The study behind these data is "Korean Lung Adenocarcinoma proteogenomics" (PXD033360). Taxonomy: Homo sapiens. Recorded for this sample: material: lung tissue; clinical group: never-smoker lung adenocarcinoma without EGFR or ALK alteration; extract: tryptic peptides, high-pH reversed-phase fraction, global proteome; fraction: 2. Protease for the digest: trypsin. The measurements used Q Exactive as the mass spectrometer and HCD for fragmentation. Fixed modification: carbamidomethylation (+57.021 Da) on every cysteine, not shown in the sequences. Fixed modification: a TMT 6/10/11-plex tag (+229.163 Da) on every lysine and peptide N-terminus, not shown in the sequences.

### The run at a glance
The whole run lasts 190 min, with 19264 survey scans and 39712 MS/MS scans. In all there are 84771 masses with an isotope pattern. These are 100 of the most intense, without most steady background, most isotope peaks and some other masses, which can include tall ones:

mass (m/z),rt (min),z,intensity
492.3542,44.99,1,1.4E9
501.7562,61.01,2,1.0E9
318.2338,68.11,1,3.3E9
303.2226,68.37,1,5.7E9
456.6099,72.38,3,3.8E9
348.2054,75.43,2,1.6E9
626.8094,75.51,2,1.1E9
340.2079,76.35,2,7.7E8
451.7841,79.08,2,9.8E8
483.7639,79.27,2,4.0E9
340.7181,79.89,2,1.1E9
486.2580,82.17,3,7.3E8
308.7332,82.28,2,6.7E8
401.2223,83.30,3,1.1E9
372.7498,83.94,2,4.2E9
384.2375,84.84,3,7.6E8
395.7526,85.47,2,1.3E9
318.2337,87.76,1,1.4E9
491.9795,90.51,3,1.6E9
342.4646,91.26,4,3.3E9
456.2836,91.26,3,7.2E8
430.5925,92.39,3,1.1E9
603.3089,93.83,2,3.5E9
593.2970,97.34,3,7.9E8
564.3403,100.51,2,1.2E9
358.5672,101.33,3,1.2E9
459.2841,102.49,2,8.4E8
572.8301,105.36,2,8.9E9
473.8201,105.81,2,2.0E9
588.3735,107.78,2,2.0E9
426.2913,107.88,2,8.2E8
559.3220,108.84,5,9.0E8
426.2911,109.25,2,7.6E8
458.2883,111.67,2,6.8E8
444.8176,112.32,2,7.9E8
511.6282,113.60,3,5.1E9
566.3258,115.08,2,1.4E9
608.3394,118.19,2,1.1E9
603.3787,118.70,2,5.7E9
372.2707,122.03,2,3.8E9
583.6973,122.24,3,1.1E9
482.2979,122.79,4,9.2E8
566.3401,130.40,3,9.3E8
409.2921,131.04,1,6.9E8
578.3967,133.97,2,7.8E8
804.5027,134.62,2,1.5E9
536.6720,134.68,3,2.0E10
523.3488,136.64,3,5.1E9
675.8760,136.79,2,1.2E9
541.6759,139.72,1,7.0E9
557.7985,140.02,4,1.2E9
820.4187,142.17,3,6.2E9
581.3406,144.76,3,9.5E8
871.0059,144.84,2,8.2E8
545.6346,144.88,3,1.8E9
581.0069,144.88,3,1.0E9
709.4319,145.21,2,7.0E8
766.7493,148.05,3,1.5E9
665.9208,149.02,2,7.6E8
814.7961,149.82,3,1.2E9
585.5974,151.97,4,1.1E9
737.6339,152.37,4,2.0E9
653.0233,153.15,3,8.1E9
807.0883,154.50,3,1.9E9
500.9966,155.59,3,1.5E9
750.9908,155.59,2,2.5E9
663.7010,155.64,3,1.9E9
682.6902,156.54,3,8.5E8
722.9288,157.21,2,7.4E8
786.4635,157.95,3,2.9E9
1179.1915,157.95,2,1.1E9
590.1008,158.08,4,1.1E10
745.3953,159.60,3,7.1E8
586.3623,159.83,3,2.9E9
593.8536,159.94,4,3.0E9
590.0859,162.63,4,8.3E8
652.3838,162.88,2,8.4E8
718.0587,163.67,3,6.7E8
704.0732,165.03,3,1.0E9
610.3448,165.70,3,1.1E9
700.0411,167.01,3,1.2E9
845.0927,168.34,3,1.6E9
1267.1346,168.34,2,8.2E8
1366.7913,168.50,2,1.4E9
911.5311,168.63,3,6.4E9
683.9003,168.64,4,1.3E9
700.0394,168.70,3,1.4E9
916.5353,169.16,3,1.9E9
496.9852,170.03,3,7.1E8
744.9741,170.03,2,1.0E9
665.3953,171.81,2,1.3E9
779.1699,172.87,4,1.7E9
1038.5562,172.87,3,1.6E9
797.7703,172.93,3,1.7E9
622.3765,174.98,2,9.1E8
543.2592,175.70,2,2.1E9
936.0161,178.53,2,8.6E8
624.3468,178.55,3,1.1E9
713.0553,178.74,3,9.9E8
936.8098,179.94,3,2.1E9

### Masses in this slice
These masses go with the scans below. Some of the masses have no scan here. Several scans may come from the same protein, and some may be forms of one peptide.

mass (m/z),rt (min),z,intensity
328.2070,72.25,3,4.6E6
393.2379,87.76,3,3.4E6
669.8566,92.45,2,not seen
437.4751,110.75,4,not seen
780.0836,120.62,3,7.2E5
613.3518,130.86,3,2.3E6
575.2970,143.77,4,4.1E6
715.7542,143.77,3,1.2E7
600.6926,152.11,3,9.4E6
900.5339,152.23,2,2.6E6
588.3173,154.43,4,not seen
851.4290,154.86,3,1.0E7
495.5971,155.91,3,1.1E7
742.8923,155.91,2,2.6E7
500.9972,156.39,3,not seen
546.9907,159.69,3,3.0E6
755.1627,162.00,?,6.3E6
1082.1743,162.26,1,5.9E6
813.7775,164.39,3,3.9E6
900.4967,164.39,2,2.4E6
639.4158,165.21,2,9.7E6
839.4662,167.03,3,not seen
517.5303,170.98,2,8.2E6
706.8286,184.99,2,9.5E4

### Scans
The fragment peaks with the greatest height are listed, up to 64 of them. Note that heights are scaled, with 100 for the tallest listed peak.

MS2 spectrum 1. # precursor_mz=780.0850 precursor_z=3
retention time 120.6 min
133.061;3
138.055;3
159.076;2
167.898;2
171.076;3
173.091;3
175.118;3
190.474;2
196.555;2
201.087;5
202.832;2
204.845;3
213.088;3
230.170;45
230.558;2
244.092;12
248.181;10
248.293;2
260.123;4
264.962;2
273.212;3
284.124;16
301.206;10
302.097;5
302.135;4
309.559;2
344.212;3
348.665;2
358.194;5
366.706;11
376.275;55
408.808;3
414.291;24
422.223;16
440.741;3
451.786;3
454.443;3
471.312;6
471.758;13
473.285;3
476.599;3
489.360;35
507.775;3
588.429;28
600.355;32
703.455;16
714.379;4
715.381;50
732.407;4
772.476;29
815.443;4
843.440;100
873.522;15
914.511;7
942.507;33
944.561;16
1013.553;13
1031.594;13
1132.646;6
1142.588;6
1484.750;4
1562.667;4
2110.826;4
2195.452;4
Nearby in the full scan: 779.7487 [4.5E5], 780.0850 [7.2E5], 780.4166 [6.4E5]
Top hit: ALGEDQVAETSAM(ox)SDVLK
Confidence: 0.90
From: C2 domain-containing protein 2 (C2CD2, Q9Y426)
Ions assigned: b6 (843.440) | y1 (376.275) | b5 (715.381) | whole tag (230.170) | y2 (489.360) | b7 (942.507) | b4 (600.355) | y5-H2O (772.476) | y3 (588.429) | b2 (414.291) | AET-H2O internal (284.124) | y7-CH4SO (944.561) | y4 (703.455) | y6-CH4SO (873.522) | y8-CH4SO (1031.594) | b8 (1013.553) | DQ internal (244.092) | b1 (301.206) | a7 (914.511) | b3 (471.312) | b9 (1142.588) | y9-CH4SO (1132.646) | AE internal (201.087) | GED internal (302.097) | a6 (815.443) | b13-CH4SO (1484.750) | TSA internal (260.123) | AET internal (302.135) | AE-CO internal (173.091) | a1 (273.212) | SA internal (159.076)

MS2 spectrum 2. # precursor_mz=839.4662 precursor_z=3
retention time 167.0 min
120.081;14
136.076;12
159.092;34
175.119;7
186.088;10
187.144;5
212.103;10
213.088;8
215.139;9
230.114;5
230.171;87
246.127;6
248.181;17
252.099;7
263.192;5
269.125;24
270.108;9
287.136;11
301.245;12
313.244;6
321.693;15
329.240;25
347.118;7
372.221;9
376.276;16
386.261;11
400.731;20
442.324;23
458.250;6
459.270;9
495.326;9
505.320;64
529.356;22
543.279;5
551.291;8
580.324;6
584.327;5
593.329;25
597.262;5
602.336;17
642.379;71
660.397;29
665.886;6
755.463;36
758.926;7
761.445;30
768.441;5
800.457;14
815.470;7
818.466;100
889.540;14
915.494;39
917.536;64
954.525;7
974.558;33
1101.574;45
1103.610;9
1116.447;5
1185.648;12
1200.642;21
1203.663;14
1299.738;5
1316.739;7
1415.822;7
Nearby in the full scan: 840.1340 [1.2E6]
Top hit: VLSMTGVGQTLVWCLHKE
Confidence: 0.99
From: GTP cyclohydrolase 1 feedback regulatory protein (GCHFR, P30047)
Ions assigned: b6 (818.466) | whole tag (230.171) | y3 (642.379) | b7 (917.536) | y2 (505.320) | y6 (1101.574) | y5 (915.494) | y4 (755.463) | W immonium (159.092) | b8 (974.558) | b5 (761.445) | b4 (660.397) | b1 (329.240) | GQT-H2O internal (269.125) | b2 (442.324) | b3 (529.356) | y7 (1200.642) | y3++ (321.693) | b10 (1203.663) | a7 (889.540) | b6-H2O (800.457) | b10-H2O (1185.648) | a1 (301.245) | GQT internal (287.136) | GQ internal (186.088) | QT-H2O internal (212.103) | TL internal (215.139) | HK internal (495.326) | y6++ (551.291) | WC internal (347.118) | b11 (1316.739) | b12 (1415.822) | y5++ (458.250) | WCLH internal (597.262) | TL-CO internal (187.144) | CLHK internal (768.441) | QT internal (230.114)

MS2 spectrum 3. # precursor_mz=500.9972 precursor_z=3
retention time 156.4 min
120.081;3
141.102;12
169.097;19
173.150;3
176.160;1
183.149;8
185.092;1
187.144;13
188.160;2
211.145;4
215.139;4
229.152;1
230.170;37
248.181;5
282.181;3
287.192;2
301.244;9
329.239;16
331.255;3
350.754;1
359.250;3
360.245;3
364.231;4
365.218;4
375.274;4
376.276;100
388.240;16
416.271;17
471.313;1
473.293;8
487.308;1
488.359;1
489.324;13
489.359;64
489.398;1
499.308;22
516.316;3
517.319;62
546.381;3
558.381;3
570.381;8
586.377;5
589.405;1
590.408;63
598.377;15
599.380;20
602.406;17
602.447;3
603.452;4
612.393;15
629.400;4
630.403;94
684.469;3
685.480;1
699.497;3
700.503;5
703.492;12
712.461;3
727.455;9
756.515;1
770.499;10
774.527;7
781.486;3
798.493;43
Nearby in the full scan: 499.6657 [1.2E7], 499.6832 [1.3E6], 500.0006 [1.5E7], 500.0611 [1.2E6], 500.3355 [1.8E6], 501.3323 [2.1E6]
Top hit: VSTLPAITLK
Confidence: 0.99
From: Cathepsin D (CTSD, P07339)
Ions assigned: y1 (376.276) | b4 (630.403) | y2 (489.359) | y3 (590.408) | b3 (517.319) | b6 (798.493) | whole tag (230.170) | b3-H2O (499.308) | PA internal (169.097) | a4 (602.406) | b2 (416.271) | b1 (329.239) | b4-H2O (612.393) | TL-CO internal (187.144) | a3 (489.324) | y4 (703.492) | PA-CO internal (141.102) | a6 (770.499) | b5 (727.455) | a1 (301.244) | LP-CO internal (183.149) | y5 (774.527) | LP internal (211.145) | TL internal (215.139) | LPA internal (282.181) | y1-NH3 (359.250) | y3-NH3++ (287.192) | y4-H2O (685.480) | y5-H2O (756.515)

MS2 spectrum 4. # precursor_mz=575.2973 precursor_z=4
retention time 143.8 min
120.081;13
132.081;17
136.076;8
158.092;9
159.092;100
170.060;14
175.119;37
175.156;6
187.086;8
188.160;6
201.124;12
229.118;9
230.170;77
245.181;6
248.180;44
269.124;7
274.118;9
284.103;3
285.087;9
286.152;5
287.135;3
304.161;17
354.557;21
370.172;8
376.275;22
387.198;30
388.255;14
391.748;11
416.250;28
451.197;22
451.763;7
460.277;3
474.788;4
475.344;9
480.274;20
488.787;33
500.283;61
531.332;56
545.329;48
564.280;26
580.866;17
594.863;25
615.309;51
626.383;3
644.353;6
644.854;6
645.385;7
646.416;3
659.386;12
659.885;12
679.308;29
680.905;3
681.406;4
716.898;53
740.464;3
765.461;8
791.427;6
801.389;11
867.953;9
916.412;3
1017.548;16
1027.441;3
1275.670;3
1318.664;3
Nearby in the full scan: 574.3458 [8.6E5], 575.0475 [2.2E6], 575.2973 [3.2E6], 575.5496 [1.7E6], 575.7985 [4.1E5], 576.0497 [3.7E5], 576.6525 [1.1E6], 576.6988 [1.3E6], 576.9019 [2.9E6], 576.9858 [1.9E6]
Top hit: WPIRHGIVEDWDLM(ox)ER with an M+1 precursor
Confidence: 0.99
From: Actin-related protein 3 (ACTR3, P61158)
Ions assigned: W immonium (159.092) | whole tag (230.170) | y4-CH4SO (500.283) | b10++ (716.898) | y5-CH4SO (615.309) | b7++ (545.329) | y1 (175.119) | b6++ (488.787) | y3-CH4SO (387.198) | y5 (679.308) | b1 (416.250) | y4 (564.280) | b8++ (594.863) | y3 (451.197) | b6-NH3++ (480.274) | y2 (304.161) | a1 (388.255) | b9++ 13C (659.885) | VE-CO internal (201.124) | b9++ (659.386) | y6-CH4SO (801.389) | b4++ (391.748) | y1-NH3 (158.092) | VE internal (229.118) | b4-NH3 (765.461) | b5-NH3++ (451.763) | y2-H2O (286.152) | y7-CH4SO (916.412) | b5++ (460.277) | b3 (626.383) | y2-NH3 (287.135)

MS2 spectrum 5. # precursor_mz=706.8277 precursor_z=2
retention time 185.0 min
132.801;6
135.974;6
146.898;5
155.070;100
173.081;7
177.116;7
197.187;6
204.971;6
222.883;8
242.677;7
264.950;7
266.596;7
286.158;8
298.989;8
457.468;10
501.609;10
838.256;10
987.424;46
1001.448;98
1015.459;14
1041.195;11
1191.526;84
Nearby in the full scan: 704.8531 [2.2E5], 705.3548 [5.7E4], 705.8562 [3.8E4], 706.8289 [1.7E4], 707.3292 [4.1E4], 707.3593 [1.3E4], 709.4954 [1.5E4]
Top hit: no peptide assigned

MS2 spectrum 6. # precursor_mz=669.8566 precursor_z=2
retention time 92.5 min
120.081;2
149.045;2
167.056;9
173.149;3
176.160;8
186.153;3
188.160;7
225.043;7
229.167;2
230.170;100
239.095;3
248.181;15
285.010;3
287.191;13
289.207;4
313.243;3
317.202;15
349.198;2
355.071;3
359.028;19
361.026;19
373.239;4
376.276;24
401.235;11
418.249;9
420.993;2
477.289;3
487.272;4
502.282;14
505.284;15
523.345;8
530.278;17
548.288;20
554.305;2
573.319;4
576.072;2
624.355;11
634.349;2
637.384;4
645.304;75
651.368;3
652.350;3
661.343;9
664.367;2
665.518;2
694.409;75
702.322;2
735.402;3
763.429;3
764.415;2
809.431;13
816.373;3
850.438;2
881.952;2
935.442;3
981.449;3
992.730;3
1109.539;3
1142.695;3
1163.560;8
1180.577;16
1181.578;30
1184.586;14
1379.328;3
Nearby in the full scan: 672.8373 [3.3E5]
Top hit: GNEN(deam)GNFK
Confidence: 0.99
From: Desmocollin-2 (DSC2, Q02487)
Ions assigned: whole tag (230.170) | y4 (694.409) | b4 (645.304) | y1 (376.276) | b3 (530.278) | a3 (502.282) | y5 (809.431) | b1 (287.191) | b2 (401.235) | parent-NH3++ (661.343) | y2 (523.345) | y3 (637.384) | a2 (373.239) | b6 (816.373) | F immonium (120.081) | b5 (702.322)

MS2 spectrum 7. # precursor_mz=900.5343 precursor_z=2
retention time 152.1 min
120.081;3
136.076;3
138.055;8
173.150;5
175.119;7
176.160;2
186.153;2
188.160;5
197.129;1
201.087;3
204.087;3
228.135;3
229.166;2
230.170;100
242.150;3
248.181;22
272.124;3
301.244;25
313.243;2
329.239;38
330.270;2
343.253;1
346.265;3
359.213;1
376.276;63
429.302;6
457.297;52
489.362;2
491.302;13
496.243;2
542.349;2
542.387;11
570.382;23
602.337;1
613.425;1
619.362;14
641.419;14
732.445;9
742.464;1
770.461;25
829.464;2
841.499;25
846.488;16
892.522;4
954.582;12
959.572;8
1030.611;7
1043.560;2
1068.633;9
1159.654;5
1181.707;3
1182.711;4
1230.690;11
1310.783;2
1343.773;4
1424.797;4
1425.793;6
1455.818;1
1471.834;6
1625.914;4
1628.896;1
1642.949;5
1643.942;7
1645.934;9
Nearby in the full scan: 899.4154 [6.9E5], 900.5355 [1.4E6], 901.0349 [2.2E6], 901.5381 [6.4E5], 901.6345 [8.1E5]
Top hit: VQIAEAINLQDK
Confidence: 0.99
From: GTPase-activating protein and VPS9 domain-containing protein 1 (GAPVD1, Q14C86)
Ions assigned: whole tag (230.170) | y1 (376.276) | b2 (457.297) | b1 (329.239) | b6 (841.499) | b5 (770.461) | a1 (301.244) | b3 (570.382) | y5 (846.488) | b4 (641.419) | y3 (619.362) | y2 (491.302) | b7 (954.582) | a3 (542.387) | y9 (1230.690) | y4 (732.445) | b8 (1068.633) | y6 (959.572) | y7 (1030.611) | b11 13C (1425.793) | a2 (429.302) | y11 (1471.834) | y8 (1159.654) | b11 (1424.797) | y10 (1343.773) | AEA internal (272.124) | QI internal (242.150) | AE internal (201.087) | IN internal (228.135) | b9 (1181.707) | y5-NH3 (829.464) | a5 (742.464) | y3-NH3 (602.337) | a4 (613.425)

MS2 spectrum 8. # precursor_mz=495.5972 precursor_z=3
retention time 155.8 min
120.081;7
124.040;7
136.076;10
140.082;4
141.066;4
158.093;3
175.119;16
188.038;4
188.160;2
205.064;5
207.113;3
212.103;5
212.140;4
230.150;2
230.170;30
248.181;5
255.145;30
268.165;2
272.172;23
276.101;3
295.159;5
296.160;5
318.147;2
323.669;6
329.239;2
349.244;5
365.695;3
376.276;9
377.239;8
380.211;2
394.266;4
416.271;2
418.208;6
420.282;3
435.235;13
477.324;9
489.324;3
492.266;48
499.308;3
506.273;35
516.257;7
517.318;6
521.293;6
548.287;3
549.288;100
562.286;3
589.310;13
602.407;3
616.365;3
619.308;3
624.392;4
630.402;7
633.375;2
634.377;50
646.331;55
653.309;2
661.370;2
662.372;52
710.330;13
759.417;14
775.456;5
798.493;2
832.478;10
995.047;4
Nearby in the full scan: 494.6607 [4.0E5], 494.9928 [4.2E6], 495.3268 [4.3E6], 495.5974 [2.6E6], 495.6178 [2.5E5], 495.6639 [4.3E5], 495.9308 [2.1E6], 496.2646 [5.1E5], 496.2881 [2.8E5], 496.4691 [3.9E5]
Top hit: FDGILGM(ox)AYPR
Confidence: 0.99
From: Cathepsin D (CTSD, P07339)
Ions assigned: b3 (549.288) | y6-CH4SO (646.331) | b4 (662.372) | a4 (634.377) | b2 (492.266) | y4 (506.273) | whole tag (230.170) | y2-NH3 (255.145) | y2 (272.172) | y1 (175.119) | y7-CH4SO (759.417) | y6 (710.330) | y5-CH4SO (589.310) | y3 (435.235) | Y immonium (136.076) | b6 (832.478) | b1 (377.239) | F immonium (120.081) | a3 (521.293) | y3-NH3 (418.208) | a1 (349.244) | b5 (775.456) | GM(ox) internal (205.064) | y1-NH3 (158.093) | GM(ox)A internal (276.101) | y5 (653.309) | LGM(ox) internal (318.147)

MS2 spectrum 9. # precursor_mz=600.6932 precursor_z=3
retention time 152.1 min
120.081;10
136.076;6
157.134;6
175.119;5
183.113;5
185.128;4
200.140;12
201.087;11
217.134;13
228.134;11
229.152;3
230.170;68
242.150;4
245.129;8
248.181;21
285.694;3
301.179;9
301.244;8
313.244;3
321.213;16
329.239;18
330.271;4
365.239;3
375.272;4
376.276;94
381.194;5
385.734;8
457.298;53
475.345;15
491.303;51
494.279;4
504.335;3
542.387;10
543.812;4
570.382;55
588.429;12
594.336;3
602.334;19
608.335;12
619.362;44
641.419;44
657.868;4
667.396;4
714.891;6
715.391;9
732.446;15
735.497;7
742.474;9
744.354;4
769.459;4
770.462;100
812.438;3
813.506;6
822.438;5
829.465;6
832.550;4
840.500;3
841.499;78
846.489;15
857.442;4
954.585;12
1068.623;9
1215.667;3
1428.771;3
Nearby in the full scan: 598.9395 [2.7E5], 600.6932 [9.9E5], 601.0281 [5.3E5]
The same neutral mass as scan 7, in a different charge state and at about the same time. Shared peaks include that scan's b6, b7, b8, y1, y2, y3, y4 and y5.
Top hit: VQIAEAINLQDK
Confidence: 0.99
From: GTPase-activating protein and VPS9 domain-containing protein 1 (GAPVD1, Q14C86)
Ions assigned: b5 (770.462) | y1 (376.276) | b6 (841.499) | whole tag (230.170) | b3 (570.382) | b2 (457.298) | y2 (491.303) | b4 (641.419) | y3 (619.362) | y3-NH3 (602.334) | b1 (329.239) | y5 (846.489) | y4 (732.446) | IN-CO internal (200.140) | b7 (954.585) | IN internal (228.134) | AE internal (201.087) | a3 (542.387) | b8 (1068.623) | y3-H2O++ (301.179) | a1 (301.244) | y5-NH3 (829.465) | a6 (813.506) | IA-CO internal (157.134) | QI internal (242.150) | IA internal (185.128)

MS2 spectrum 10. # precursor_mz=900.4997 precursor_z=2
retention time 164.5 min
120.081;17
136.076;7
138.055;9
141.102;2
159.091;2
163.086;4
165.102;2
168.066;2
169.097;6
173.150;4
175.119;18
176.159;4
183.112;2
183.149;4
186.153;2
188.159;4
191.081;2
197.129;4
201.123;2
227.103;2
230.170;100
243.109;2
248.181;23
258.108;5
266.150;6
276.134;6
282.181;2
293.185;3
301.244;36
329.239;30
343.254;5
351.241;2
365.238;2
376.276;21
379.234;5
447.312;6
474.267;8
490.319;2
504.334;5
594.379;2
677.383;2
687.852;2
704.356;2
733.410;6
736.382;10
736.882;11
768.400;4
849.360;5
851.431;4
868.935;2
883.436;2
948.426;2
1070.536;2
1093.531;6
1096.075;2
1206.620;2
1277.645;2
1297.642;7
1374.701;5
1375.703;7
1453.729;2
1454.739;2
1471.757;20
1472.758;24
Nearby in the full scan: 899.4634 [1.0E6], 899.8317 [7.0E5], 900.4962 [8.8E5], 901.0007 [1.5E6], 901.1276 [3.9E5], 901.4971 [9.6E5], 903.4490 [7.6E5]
Top hit: VPPAINQFTQ(deam)ALDR
Confidence: 0.98
From: Large ribosomal subunit protein eL8 (RPL7A, P62424)
Ions assigned: whole tag (230.170) | a1 (301.244) | b1 (329.239) | y13 13C (1472.758) | y13 (1471.757) | y1 (175.119) | F immonium (120.081) | y13++ 13C (736.882) | y13++ (736.382) | y4 (474.267) | y12 13C (1375.703) | PPA internal (266.150) | y9 (1093.531) | y12 (1374.701) | PPAI internal (379.234) | y7 (851.431) | y6 (704.356) | y12++ (687.852) | b4 (594.379) | y11 (1277.645) | PAI internal (282.181) | y10 (1206.620) | y13-NH3 (1454.739) | y13-H2O (1453.729)

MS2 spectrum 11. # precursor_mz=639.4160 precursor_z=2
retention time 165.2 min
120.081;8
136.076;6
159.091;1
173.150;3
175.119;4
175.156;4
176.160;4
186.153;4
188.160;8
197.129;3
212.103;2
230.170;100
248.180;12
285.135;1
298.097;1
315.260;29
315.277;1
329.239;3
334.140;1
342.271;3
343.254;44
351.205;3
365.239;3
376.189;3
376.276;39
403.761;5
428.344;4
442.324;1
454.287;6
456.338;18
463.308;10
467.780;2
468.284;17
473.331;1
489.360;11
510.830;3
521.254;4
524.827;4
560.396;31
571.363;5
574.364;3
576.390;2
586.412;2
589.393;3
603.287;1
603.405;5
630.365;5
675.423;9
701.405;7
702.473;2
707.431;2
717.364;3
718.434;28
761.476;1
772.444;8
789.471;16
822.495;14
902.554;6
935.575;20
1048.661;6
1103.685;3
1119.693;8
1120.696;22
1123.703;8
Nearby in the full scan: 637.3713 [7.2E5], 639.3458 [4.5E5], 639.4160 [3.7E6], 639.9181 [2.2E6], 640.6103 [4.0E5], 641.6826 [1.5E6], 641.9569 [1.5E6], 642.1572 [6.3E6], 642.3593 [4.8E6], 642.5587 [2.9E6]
Top hit: IIFDALK
Confidence: 0.99
From: Microtubule-actin cross-linking factor 1, isoforms 6/7 (MACF1, O94854)
Ions assigned: whole tag (230.170) | b1 (343.254) | y1 (376.276) | y3 (560.396) | a1 (315.260) | b4 (718.434) | y6 (935.575) | b2 (456.338) | b5 (789.471) | y5 (822.495) | y2 (489.360) | y4 (675.423) | F immonium (120.081) | b6 (902.554) | b3 (603.405) | a2 (428.344) | IFD internal (376.189) | a5 (761.476) | FDA internal (334.140)

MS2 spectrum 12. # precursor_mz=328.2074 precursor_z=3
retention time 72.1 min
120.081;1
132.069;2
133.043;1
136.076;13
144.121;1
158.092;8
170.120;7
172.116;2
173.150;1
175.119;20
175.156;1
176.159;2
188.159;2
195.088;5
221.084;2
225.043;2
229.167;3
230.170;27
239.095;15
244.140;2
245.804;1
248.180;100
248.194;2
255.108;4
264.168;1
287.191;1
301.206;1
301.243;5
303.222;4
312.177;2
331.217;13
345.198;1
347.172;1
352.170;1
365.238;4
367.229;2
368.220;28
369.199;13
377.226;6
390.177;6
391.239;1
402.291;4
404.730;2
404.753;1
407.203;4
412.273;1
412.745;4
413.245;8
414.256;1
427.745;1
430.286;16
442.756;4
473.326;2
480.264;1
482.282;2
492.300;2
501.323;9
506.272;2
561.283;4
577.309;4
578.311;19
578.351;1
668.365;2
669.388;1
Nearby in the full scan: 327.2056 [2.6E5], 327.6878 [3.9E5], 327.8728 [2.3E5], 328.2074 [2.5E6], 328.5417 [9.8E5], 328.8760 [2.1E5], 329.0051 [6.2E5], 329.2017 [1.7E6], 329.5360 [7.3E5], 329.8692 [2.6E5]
Top hit: TVALGHR
Confidence: 0.90
From: 26S proteasome non-ATPase regulatory subunit 6 (PSMD6, Q15008)
Ions assigned: whole tag (230.170) | y1 (175.119) | b2 (430.286) | b1 (331.217) | y3 (369.199) | b3 (501.323) | y1-NH3 (158.092) | a2 (402.291) | a1 (303.222) | y2 (312.177) | y4 (482.282) | a3 (473.326) | b2-H2O (412.273) | y3-NH3 (352.170)

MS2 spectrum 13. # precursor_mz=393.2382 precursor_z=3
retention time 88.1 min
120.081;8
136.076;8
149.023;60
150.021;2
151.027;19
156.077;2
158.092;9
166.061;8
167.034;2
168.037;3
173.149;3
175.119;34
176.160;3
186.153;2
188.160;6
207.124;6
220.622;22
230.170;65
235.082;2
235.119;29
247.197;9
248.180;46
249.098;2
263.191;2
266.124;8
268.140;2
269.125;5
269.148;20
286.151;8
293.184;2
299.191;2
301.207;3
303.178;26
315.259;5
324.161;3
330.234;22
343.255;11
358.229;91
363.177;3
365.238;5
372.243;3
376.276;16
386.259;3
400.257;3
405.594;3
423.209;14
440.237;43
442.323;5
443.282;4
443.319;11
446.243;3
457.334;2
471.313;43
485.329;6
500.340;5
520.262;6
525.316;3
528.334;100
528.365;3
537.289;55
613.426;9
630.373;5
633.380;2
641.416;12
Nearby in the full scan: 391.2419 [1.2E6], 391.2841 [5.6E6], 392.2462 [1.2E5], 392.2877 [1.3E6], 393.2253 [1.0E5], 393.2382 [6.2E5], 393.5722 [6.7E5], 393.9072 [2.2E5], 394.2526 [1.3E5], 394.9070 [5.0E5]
Top hit: QLGLPHQR
Confidence: 0.99
From: Probable ATP-dependent RNA helicase DDX27 (DDX27, Q96GQ7)
Ions assigned: b3 (528.334) | b1 (358.229) | whole tag (230.170) | y4 (537.289) | b2 (471.313) | y3 (440.237) | y1 (175.119) | PH internal (235.119) | y2 (303.178) | y3++ (220.622) | a1 (330.234) | y4++ (269.148) | y3-NH3 (423.209) | b4 (641.416) | a2 (443.319) | y1-NH3 (158.092) | a4 (613.426) | HQ internal (266.124) | y2-NH3 (286.151) | y4-NH3 (520.262) | PH-CO internal (207.124) | a3 (500.340) | PHQ internal (363.177)

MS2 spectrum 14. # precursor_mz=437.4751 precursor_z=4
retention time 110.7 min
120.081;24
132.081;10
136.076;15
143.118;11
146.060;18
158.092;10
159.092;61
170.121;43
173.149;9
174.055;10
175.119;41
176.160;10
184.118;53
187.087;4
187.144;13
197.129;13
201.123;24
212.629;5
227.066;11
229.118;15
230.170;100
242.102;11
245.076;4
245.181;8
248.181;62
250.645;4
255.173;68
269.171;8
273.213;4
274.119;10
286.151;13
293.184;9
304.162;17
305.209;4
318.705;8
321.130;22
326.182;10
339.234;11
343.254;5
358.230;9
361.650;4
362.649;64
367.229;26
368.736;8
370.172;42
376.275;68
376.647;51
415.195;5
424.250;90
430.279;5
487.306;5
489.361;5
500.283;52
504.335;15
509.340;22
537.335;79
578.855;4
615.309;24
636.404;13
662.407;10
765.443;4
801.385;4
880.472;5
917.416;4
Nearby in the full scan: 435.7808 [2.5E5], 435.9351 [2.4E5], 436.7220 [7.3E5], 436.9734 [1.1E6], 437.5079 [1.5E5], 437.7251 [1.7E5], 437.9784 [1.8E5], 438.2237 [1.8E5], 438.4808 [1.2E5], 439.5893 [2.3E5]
Top hit: HGIVEDWDLM(ox)ER with an M+2 precursor
Confidence: 0.85
Lower-ranked matches: other (0.15)
From: Actin-related protein 3 (ACTR3, P61158)
Ions assigned: whole tag (230.170) | b2 (424.250) | b3 (537.335) | W immonium (159.092) | b1++ (184.118) | y4-CH4SO (500.283) | y1 (175.119) | b1 (367.229) | y5-CH4SO (615.309) | a3 (509.340) | y2 (304.162) | b4 (636.404) | y2-H2O (286.151) | a1 (339.234) | y1-NH3 (158.092) | b3++ (269.171) | b4++ (318.705) | b2++ (212.629) | b6 (880.472) | WDL internal (415.195) | y6-CH4SO (801.385) | b5 (765.443)

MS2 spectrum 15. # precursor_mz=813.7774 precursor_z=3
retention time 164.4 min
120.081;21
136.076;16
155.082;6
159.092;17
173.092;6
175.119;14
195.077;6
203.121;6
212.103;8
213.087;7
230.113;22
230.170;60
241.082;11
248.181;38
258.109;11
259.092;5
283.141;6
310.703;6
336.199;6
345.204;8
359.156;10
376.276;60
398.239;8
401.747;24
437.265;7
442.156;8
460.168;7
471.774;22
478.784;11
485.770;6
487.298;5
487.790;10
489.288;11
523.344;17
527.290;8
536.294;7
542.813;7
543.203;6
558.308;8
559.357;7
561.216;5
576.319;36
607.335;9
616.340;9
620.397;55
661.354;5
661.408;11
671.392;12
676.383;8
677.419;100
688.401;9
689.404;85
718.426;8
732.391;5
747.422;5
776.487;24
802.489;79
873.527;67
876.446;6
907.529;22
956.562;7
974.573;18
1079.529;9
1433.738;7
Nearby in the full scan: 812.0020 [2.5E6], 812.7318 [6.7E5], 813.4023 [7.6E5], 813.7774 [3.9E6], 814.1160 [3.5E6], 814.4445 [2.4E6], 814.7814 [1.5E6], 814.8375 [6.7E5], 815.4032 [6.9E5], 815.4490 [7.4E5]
Top hit: STASLLATQESDVMVGPFK
Confidence: 0.99
From: PALM2-AKAP2 fusion protein (PALM2AKAP2, Q9Y2D5)
Ions assigned: y4 (677.419) | b5 (689.404) | b6 (802.489) | b7 (873.527) | whole tag (230.170) | y1 (376.276) | y3 (620.397) | b4 (576.319) | y5 (776.487) | y6 (907.529) | TQ internal (230.113) | F immonium (120.081) | b8 (974.573) | y2 (523.344) | b5-H2O (671.392) | a5 (661.408) | QE internal (258.109) | b3 (489.288) | TQE internal (359.156) | b4-H2O (558.308) | TQ-H2O internal (212.103) | b12 (1433.738) | QESD internal (460.168) | b8-H2O (956.562) | GP internal (155.082) | TA internal (173.092) | y3++ (310.703)

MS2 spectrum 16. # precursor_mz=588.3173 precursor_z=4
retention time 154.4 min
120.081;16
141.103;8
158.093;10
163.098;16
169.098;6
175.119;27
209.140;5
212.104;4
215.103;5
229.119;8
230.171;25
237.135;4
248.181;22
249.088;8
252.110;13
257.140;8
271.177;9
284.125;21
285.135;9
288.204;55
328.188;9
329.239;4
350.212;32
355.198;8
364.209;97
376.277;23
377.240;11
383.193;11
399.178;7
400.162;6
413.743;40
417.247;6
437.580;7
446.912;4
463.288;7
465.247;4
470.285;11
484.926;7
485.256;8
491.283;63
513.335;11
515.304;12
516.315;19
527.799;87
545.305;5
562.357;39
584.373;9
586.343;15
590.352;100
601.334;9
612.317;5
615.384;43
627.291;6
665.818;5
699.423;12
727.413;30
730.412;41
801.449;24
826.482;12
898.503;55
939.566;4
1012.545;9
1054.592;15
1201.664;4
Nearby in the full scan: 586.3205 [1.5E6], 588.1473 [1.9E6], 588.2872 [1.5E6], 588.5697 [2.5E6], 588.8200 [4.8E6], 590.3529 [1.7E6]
Top hit: FNVHVIDFHNPADVVEIR
Confidence: 0.99
From: Peptidyl-prolyl cis-trans isomerase FKBP10 (FKBP10, Q96AY3)
Ions assigned: b3 (590.352) | b4++ (364.209) | b7++ (527.799) | b2 (491.283) | y8 (898.503) | y2 (288.204) | y5 (615.384) | y6 (730.412) | b5++ (413.743) | a3 (562.357) | b4 (727.413) | y1 (175.119) | whole tag (230.171) | y7 (801.449) | PAD internal (284.125) | y4 (516.315) | F immonium (120.081) | b7 (1054.592) | HN internal (252.110) | b5 (826.482) | PADV internal (383.193) | b1 (377.240) | b6++ (470.285) | y1-NH3 (158.093) | FH internal (285.135) | b8++ (601.334) | y2-NH3 (271.177) | y9 (1012.545) | VID internal (328.188) | PA-CO internal (141.103) | b10+++ 13C (485.256) | ID internal (229.119) | FH-CO internal (257.140) | a2 (463.288) | FHN internal (399.178) | b10+++ (484.926) | y3 (417.247) | DFH internal (400.162) | PA internal (169.098) | VH-CO internal (209.140) | DV internal (215.103) | b14+++ (612.317) | VH internal (237.135) | HVID internal (465.247) | NP internal (212.104) | b8 (1201.664) | b6 (939.566) | b9+++ (446.912)

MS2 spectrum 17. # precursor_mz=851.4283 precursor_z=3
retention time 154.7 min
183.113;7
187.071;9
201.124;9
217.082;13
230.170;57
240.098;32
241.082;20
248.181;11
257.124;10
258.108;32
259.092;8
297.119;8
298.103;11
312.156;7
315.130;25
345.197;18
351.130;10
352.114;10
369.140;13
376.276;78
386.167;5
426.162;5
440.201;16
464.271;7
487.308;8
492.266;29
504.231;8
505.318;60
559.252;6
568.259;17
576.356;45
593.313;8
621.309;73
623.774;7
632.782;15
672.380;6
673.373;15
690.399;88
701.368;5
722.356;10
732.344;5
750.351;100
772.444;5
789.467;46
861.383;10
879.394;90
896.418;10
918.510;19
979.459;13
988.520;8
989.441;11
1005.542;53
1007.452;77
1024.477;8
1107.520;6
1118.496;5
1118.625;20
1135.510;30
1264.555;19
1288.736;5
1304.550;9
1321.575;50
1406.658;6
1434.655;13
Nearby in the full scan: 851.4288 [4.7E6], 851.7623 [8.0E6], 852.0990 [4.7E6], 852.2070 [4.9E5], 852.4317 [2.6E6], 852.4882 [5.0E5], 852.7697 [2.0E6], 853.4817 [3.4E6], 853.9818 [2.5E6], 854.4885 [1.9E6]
Top hit: DFEEEQQEGLLSEVNAEK
Confidence: 0.99
From: Transcriptional repressor CTCF (CTCF, P49711)
Ions assigned: b4 (750.351) | b5 (879.394) | y4 (690.399) | y1 (376.276) | b6 (1007.452) | b3 (621.309) | y2 (505.318) | whole tag (230.170) | y7 (1005.542) | b9 (1321.575) | y5 (789.467) | y3 (576.356) | EQ internal (258.108) | EQ-H2O internal (240.098) | b7 (1135.510) | b2 (492.266) | QEG internal (315.130) | y8 (1118.625) | EE-H2O internal (241.082) | y6 (918.510) | b8 (1264.555) | b1 (345.197) | y4-NH3 (673.373) | a6 (979.459) | SE internal (217.082) | b10 (1434.655) | b6-H2O (989.441) | a4 (722.356) | b5-H2O (861.383) | QQ internal (257.124) | EG internal (187.071) | LS internal (201.124) | b9-NH3 (1304.550) | y2-H2O (487.308) | y7-NH3 (988.520) | EE internal (259.092) | QEG-H2O internal (297.119) | a3 (593.313) | a2 (464.271) | LS-H2O internal (183.113) | a10 (1406.658) | a7 (1107.520) | b4-H2O (732.344) | EQQ internal (386.167) | y5-NH3 (772.444) | y10 (1288.736)

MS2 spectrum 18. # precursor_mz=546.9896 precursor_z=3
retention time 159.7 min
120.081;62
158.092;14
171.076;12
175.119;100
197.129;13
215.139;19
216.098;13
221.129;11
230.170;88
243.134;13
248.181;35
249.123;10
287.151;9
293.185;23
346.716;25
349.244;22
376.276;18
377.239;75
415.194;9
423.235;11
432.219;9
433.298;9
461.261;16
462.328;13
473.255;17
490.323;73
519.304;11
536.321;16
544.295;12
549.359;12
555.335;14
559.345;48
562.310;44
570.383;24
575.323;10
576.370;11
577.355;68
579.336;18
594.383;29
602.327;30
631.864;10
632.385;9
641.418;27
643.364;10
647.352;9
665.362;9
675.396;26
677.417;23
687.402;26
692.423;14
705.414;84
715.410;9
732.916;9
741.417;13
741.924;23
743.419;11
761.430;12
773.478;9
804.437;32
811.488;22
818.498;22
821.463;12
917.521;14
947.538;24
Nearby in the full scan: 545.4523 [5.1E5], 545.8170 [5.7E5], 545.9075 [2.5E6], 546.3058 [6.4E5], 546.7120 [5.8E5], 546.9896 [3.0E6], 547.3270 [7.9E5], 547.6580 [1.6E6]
Top hit: FLSQLEITFRR
Confidence: 0.99
From: ATP-binding cassette sub-family E member 1 (ABCE1, P61221)
Ions assigned: y1 (175.119) | whole tag (230.170) | b4 (705.414) | b1 (377.239) | b2 (490.323) | b3 (577.355) | F immonium (120.081) | b3-H2O (559.345) | y4-NH3 (562.310) | y6-NH3 (804.437) | y5-NH3 (675.396) | b4-H2O (687.402) | y5++ (346.716) | b6 (947.538) | a4 (677.417) | a1 (349.244) | b5 (818.498) | IT internal (215.139) | y4 (579.336) | y3-NH3 (461.261) | y5 (692.423) | y1-NH3 (158.092) | y7-NH3 (917.521) | a2 (462.328) | IT-H2O internal (197.129) | LE internal (243.134) | SQ internal (216.098) | a3 (549.359) | y6 (821.463) | TF-CO internal (221.129) | TF internal (249.123) | y10++ (631.864) | y9++ (575.323)

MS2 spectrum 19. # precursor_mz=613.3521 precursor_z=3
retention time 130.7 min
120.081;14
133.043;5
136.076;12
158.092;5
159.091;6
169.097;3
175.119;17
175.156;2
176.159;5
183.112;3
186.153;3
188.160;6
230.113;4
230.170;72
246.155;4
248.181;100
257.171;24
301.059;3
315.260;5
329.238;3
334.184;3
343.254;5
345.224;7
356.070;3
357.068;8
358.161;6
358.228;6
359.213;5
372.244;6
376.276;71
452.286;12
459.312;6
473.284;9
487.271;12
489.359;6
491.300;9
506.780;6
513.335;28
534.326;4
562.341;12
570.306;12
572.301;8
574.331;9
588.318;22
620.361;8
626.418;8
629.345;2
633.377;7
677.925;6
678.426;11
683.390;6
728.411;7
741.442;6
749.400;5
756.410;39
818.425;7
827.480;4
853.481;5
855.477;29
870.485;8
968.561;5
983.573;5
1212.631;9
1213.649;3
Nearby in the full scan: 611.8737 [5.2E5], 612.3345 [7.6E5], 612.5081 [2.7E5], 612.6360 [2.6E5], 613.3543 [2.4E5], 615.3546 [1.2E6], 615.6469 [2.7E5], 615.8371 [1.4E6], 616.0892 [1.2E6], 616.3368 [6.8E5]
Top hit: QETPAVLEDLHK
Confidence: 0.99
From: Polyamine-transporting ATPase 13A3 (ATP13A3, Q9H7F0)
Ions assigned: whole tag (230.170) | y1 (376.276) | b5 (756.410) | b6 (855.477) | y2 (513.335) | y2++ (257.171) | b3 (588.318) | b2 (487.271) | b3-H2O (570.306) | b9 (1212.631) | y5 (870.485) | y3 (626.418) | a5 (728.411) | LED internal (358.161) | y4 (741.442) | b1 (358.228) | y6 (983.573) | b7 (968.561) | a6 (827.480)

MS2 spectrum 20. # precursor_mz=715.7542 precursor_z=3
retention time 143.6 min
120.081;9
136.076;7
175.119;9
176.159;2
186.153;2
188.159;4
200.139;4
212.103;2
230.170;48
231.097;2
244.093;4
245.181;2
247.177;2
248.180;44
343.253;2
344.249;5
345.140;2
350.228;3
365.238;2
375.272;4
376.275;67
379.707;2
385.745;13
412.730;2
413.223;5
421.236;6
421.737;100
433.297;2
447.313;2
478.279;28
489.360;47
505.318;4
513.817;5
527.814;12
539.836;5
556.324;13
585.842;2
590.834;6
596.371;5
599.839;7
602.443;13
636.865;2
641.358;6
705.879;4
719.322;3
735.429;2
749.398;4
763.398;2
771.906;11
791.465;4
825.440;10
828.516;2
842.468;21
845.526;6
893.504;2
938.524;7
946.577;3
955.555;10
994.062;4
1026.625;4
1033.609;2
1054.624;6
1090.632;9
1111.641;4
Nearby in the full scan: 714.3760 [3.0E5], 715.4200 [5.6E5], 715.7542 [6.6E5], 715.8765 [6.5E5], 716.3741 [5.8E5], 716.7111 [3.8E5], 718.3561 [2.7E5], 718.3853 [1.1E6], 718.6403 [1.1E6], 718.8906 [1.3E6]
Top hit: RLNNDLVGSTENLLK with an M+1 precursor
Confidence: 0.99
From: Macoilin (MACO1, Q8N5G2)
Ions assigned: b5++ (421.737) | y1 (376.275) | whole tag (230.170) | y2 (489.360) | b6++ (478.279) | b5 (842.468) | b8++ (556.324) | y3 (602.443) | b7++ (527.814) | b12++ (771.906) | b5-NH3 (825.440) | b6 (955.555) | y8 (1090.632) | b9++ (599.839) | b6-NH3 (938.524) | y5 (845.526) | b9-H2O++ (590.834) | b10-H2O++ (641.358) | b7 (1054.624) | b5-NH3++ (413.223) | b3-NH3 (596.371) | b11-H2O++ (705.879) | EN internal (244.093) | a7 (1026.625) | b8 (1111.641) | y6 (946.577) | TE internal (231.097) | b12-NH3++ (763.398) | y2++ (245.181) | TEN internal (345.140) | y7 (1033.609) | b5-H2O++ (412.730)

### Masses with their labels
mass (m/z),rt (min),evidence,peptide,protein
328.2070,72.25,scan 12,TVALGHR,PSMD6
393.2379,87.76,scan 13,QLGLPHQR,DDX27
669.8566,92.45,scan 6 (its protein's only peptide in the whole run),GNEN(deam)GNFK,DSC2 (rests on one peptide)
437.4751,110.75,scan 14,HGIVEDWDLM(ox)ER with an M+2 precursor,ACTR3
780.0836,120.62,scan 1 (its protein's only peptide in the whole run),ALGEDQVAETSAM(ox)SDVLK,C2CD2 (rests on one peptide)
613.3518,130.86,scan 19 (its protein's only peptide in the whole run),QETPAVLEDLHK,ATP13A3 (rests on one peptide)
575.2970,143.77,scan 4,WPIRHGIVEDWDLM(ox)ER with an M+1 precursor,ACTR3
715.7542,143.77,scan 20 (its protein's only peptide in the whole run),RLNNDLVGSTENLLK with an M+1 precursor,MACO1 (rests on one peptide)
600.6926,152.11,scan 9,VQIAEAINLQDK,GAPVD1
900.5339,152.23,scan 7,VQIAEAINLQDK,GAPVD1
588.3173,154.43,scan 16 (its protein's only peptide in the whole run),FNVHVIDFHNPADVVEIR,FKBP10 (rests on one peptide)
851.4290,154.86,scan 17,DFEEEQQEGLLSEVNAEK,CTCF
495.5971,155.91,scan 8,FDGILGM(ox)AYPR,CTSD
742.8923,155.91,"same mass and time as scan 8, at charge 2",FDGILGM(ox)AYPR,CTSD
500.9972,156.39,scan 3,VSTLPAITLK,CTSD
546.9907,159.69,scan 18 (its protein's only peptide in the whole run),FLSQLEITFRR,ABCE1 (rests on one peptide)
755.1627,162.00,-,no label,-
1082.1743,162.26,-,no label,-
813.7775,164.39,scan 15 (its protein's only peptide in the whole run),STASLLATQESDVMVGPFK,PALM2AKAP2 (rests on one peptide)
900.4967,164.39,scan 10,VPPAINQFTQ(deam)ALDR,RPL7A
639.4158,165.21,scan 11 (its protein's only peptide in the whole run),IIFDALK,MACF1 (rests on one peptide)
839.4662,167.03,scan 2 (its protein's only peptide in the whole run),VLSMTGVGQTLVWCLHKE,GCHFR (rests on one peptide)
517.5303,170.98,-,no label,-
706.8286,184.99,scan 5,no label,-

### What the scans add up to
- Scans 3 and 8: 2 peptides of Cathepsin D (CTSD, P07339). These scans cover residues 195-205 and 332-341 of its 412 residues.
- Scans 4 and 14: 2 peptides of Actin-related protein 3 (ACTR3, P61158). These scans cover residues 76-91 of its 418 residues.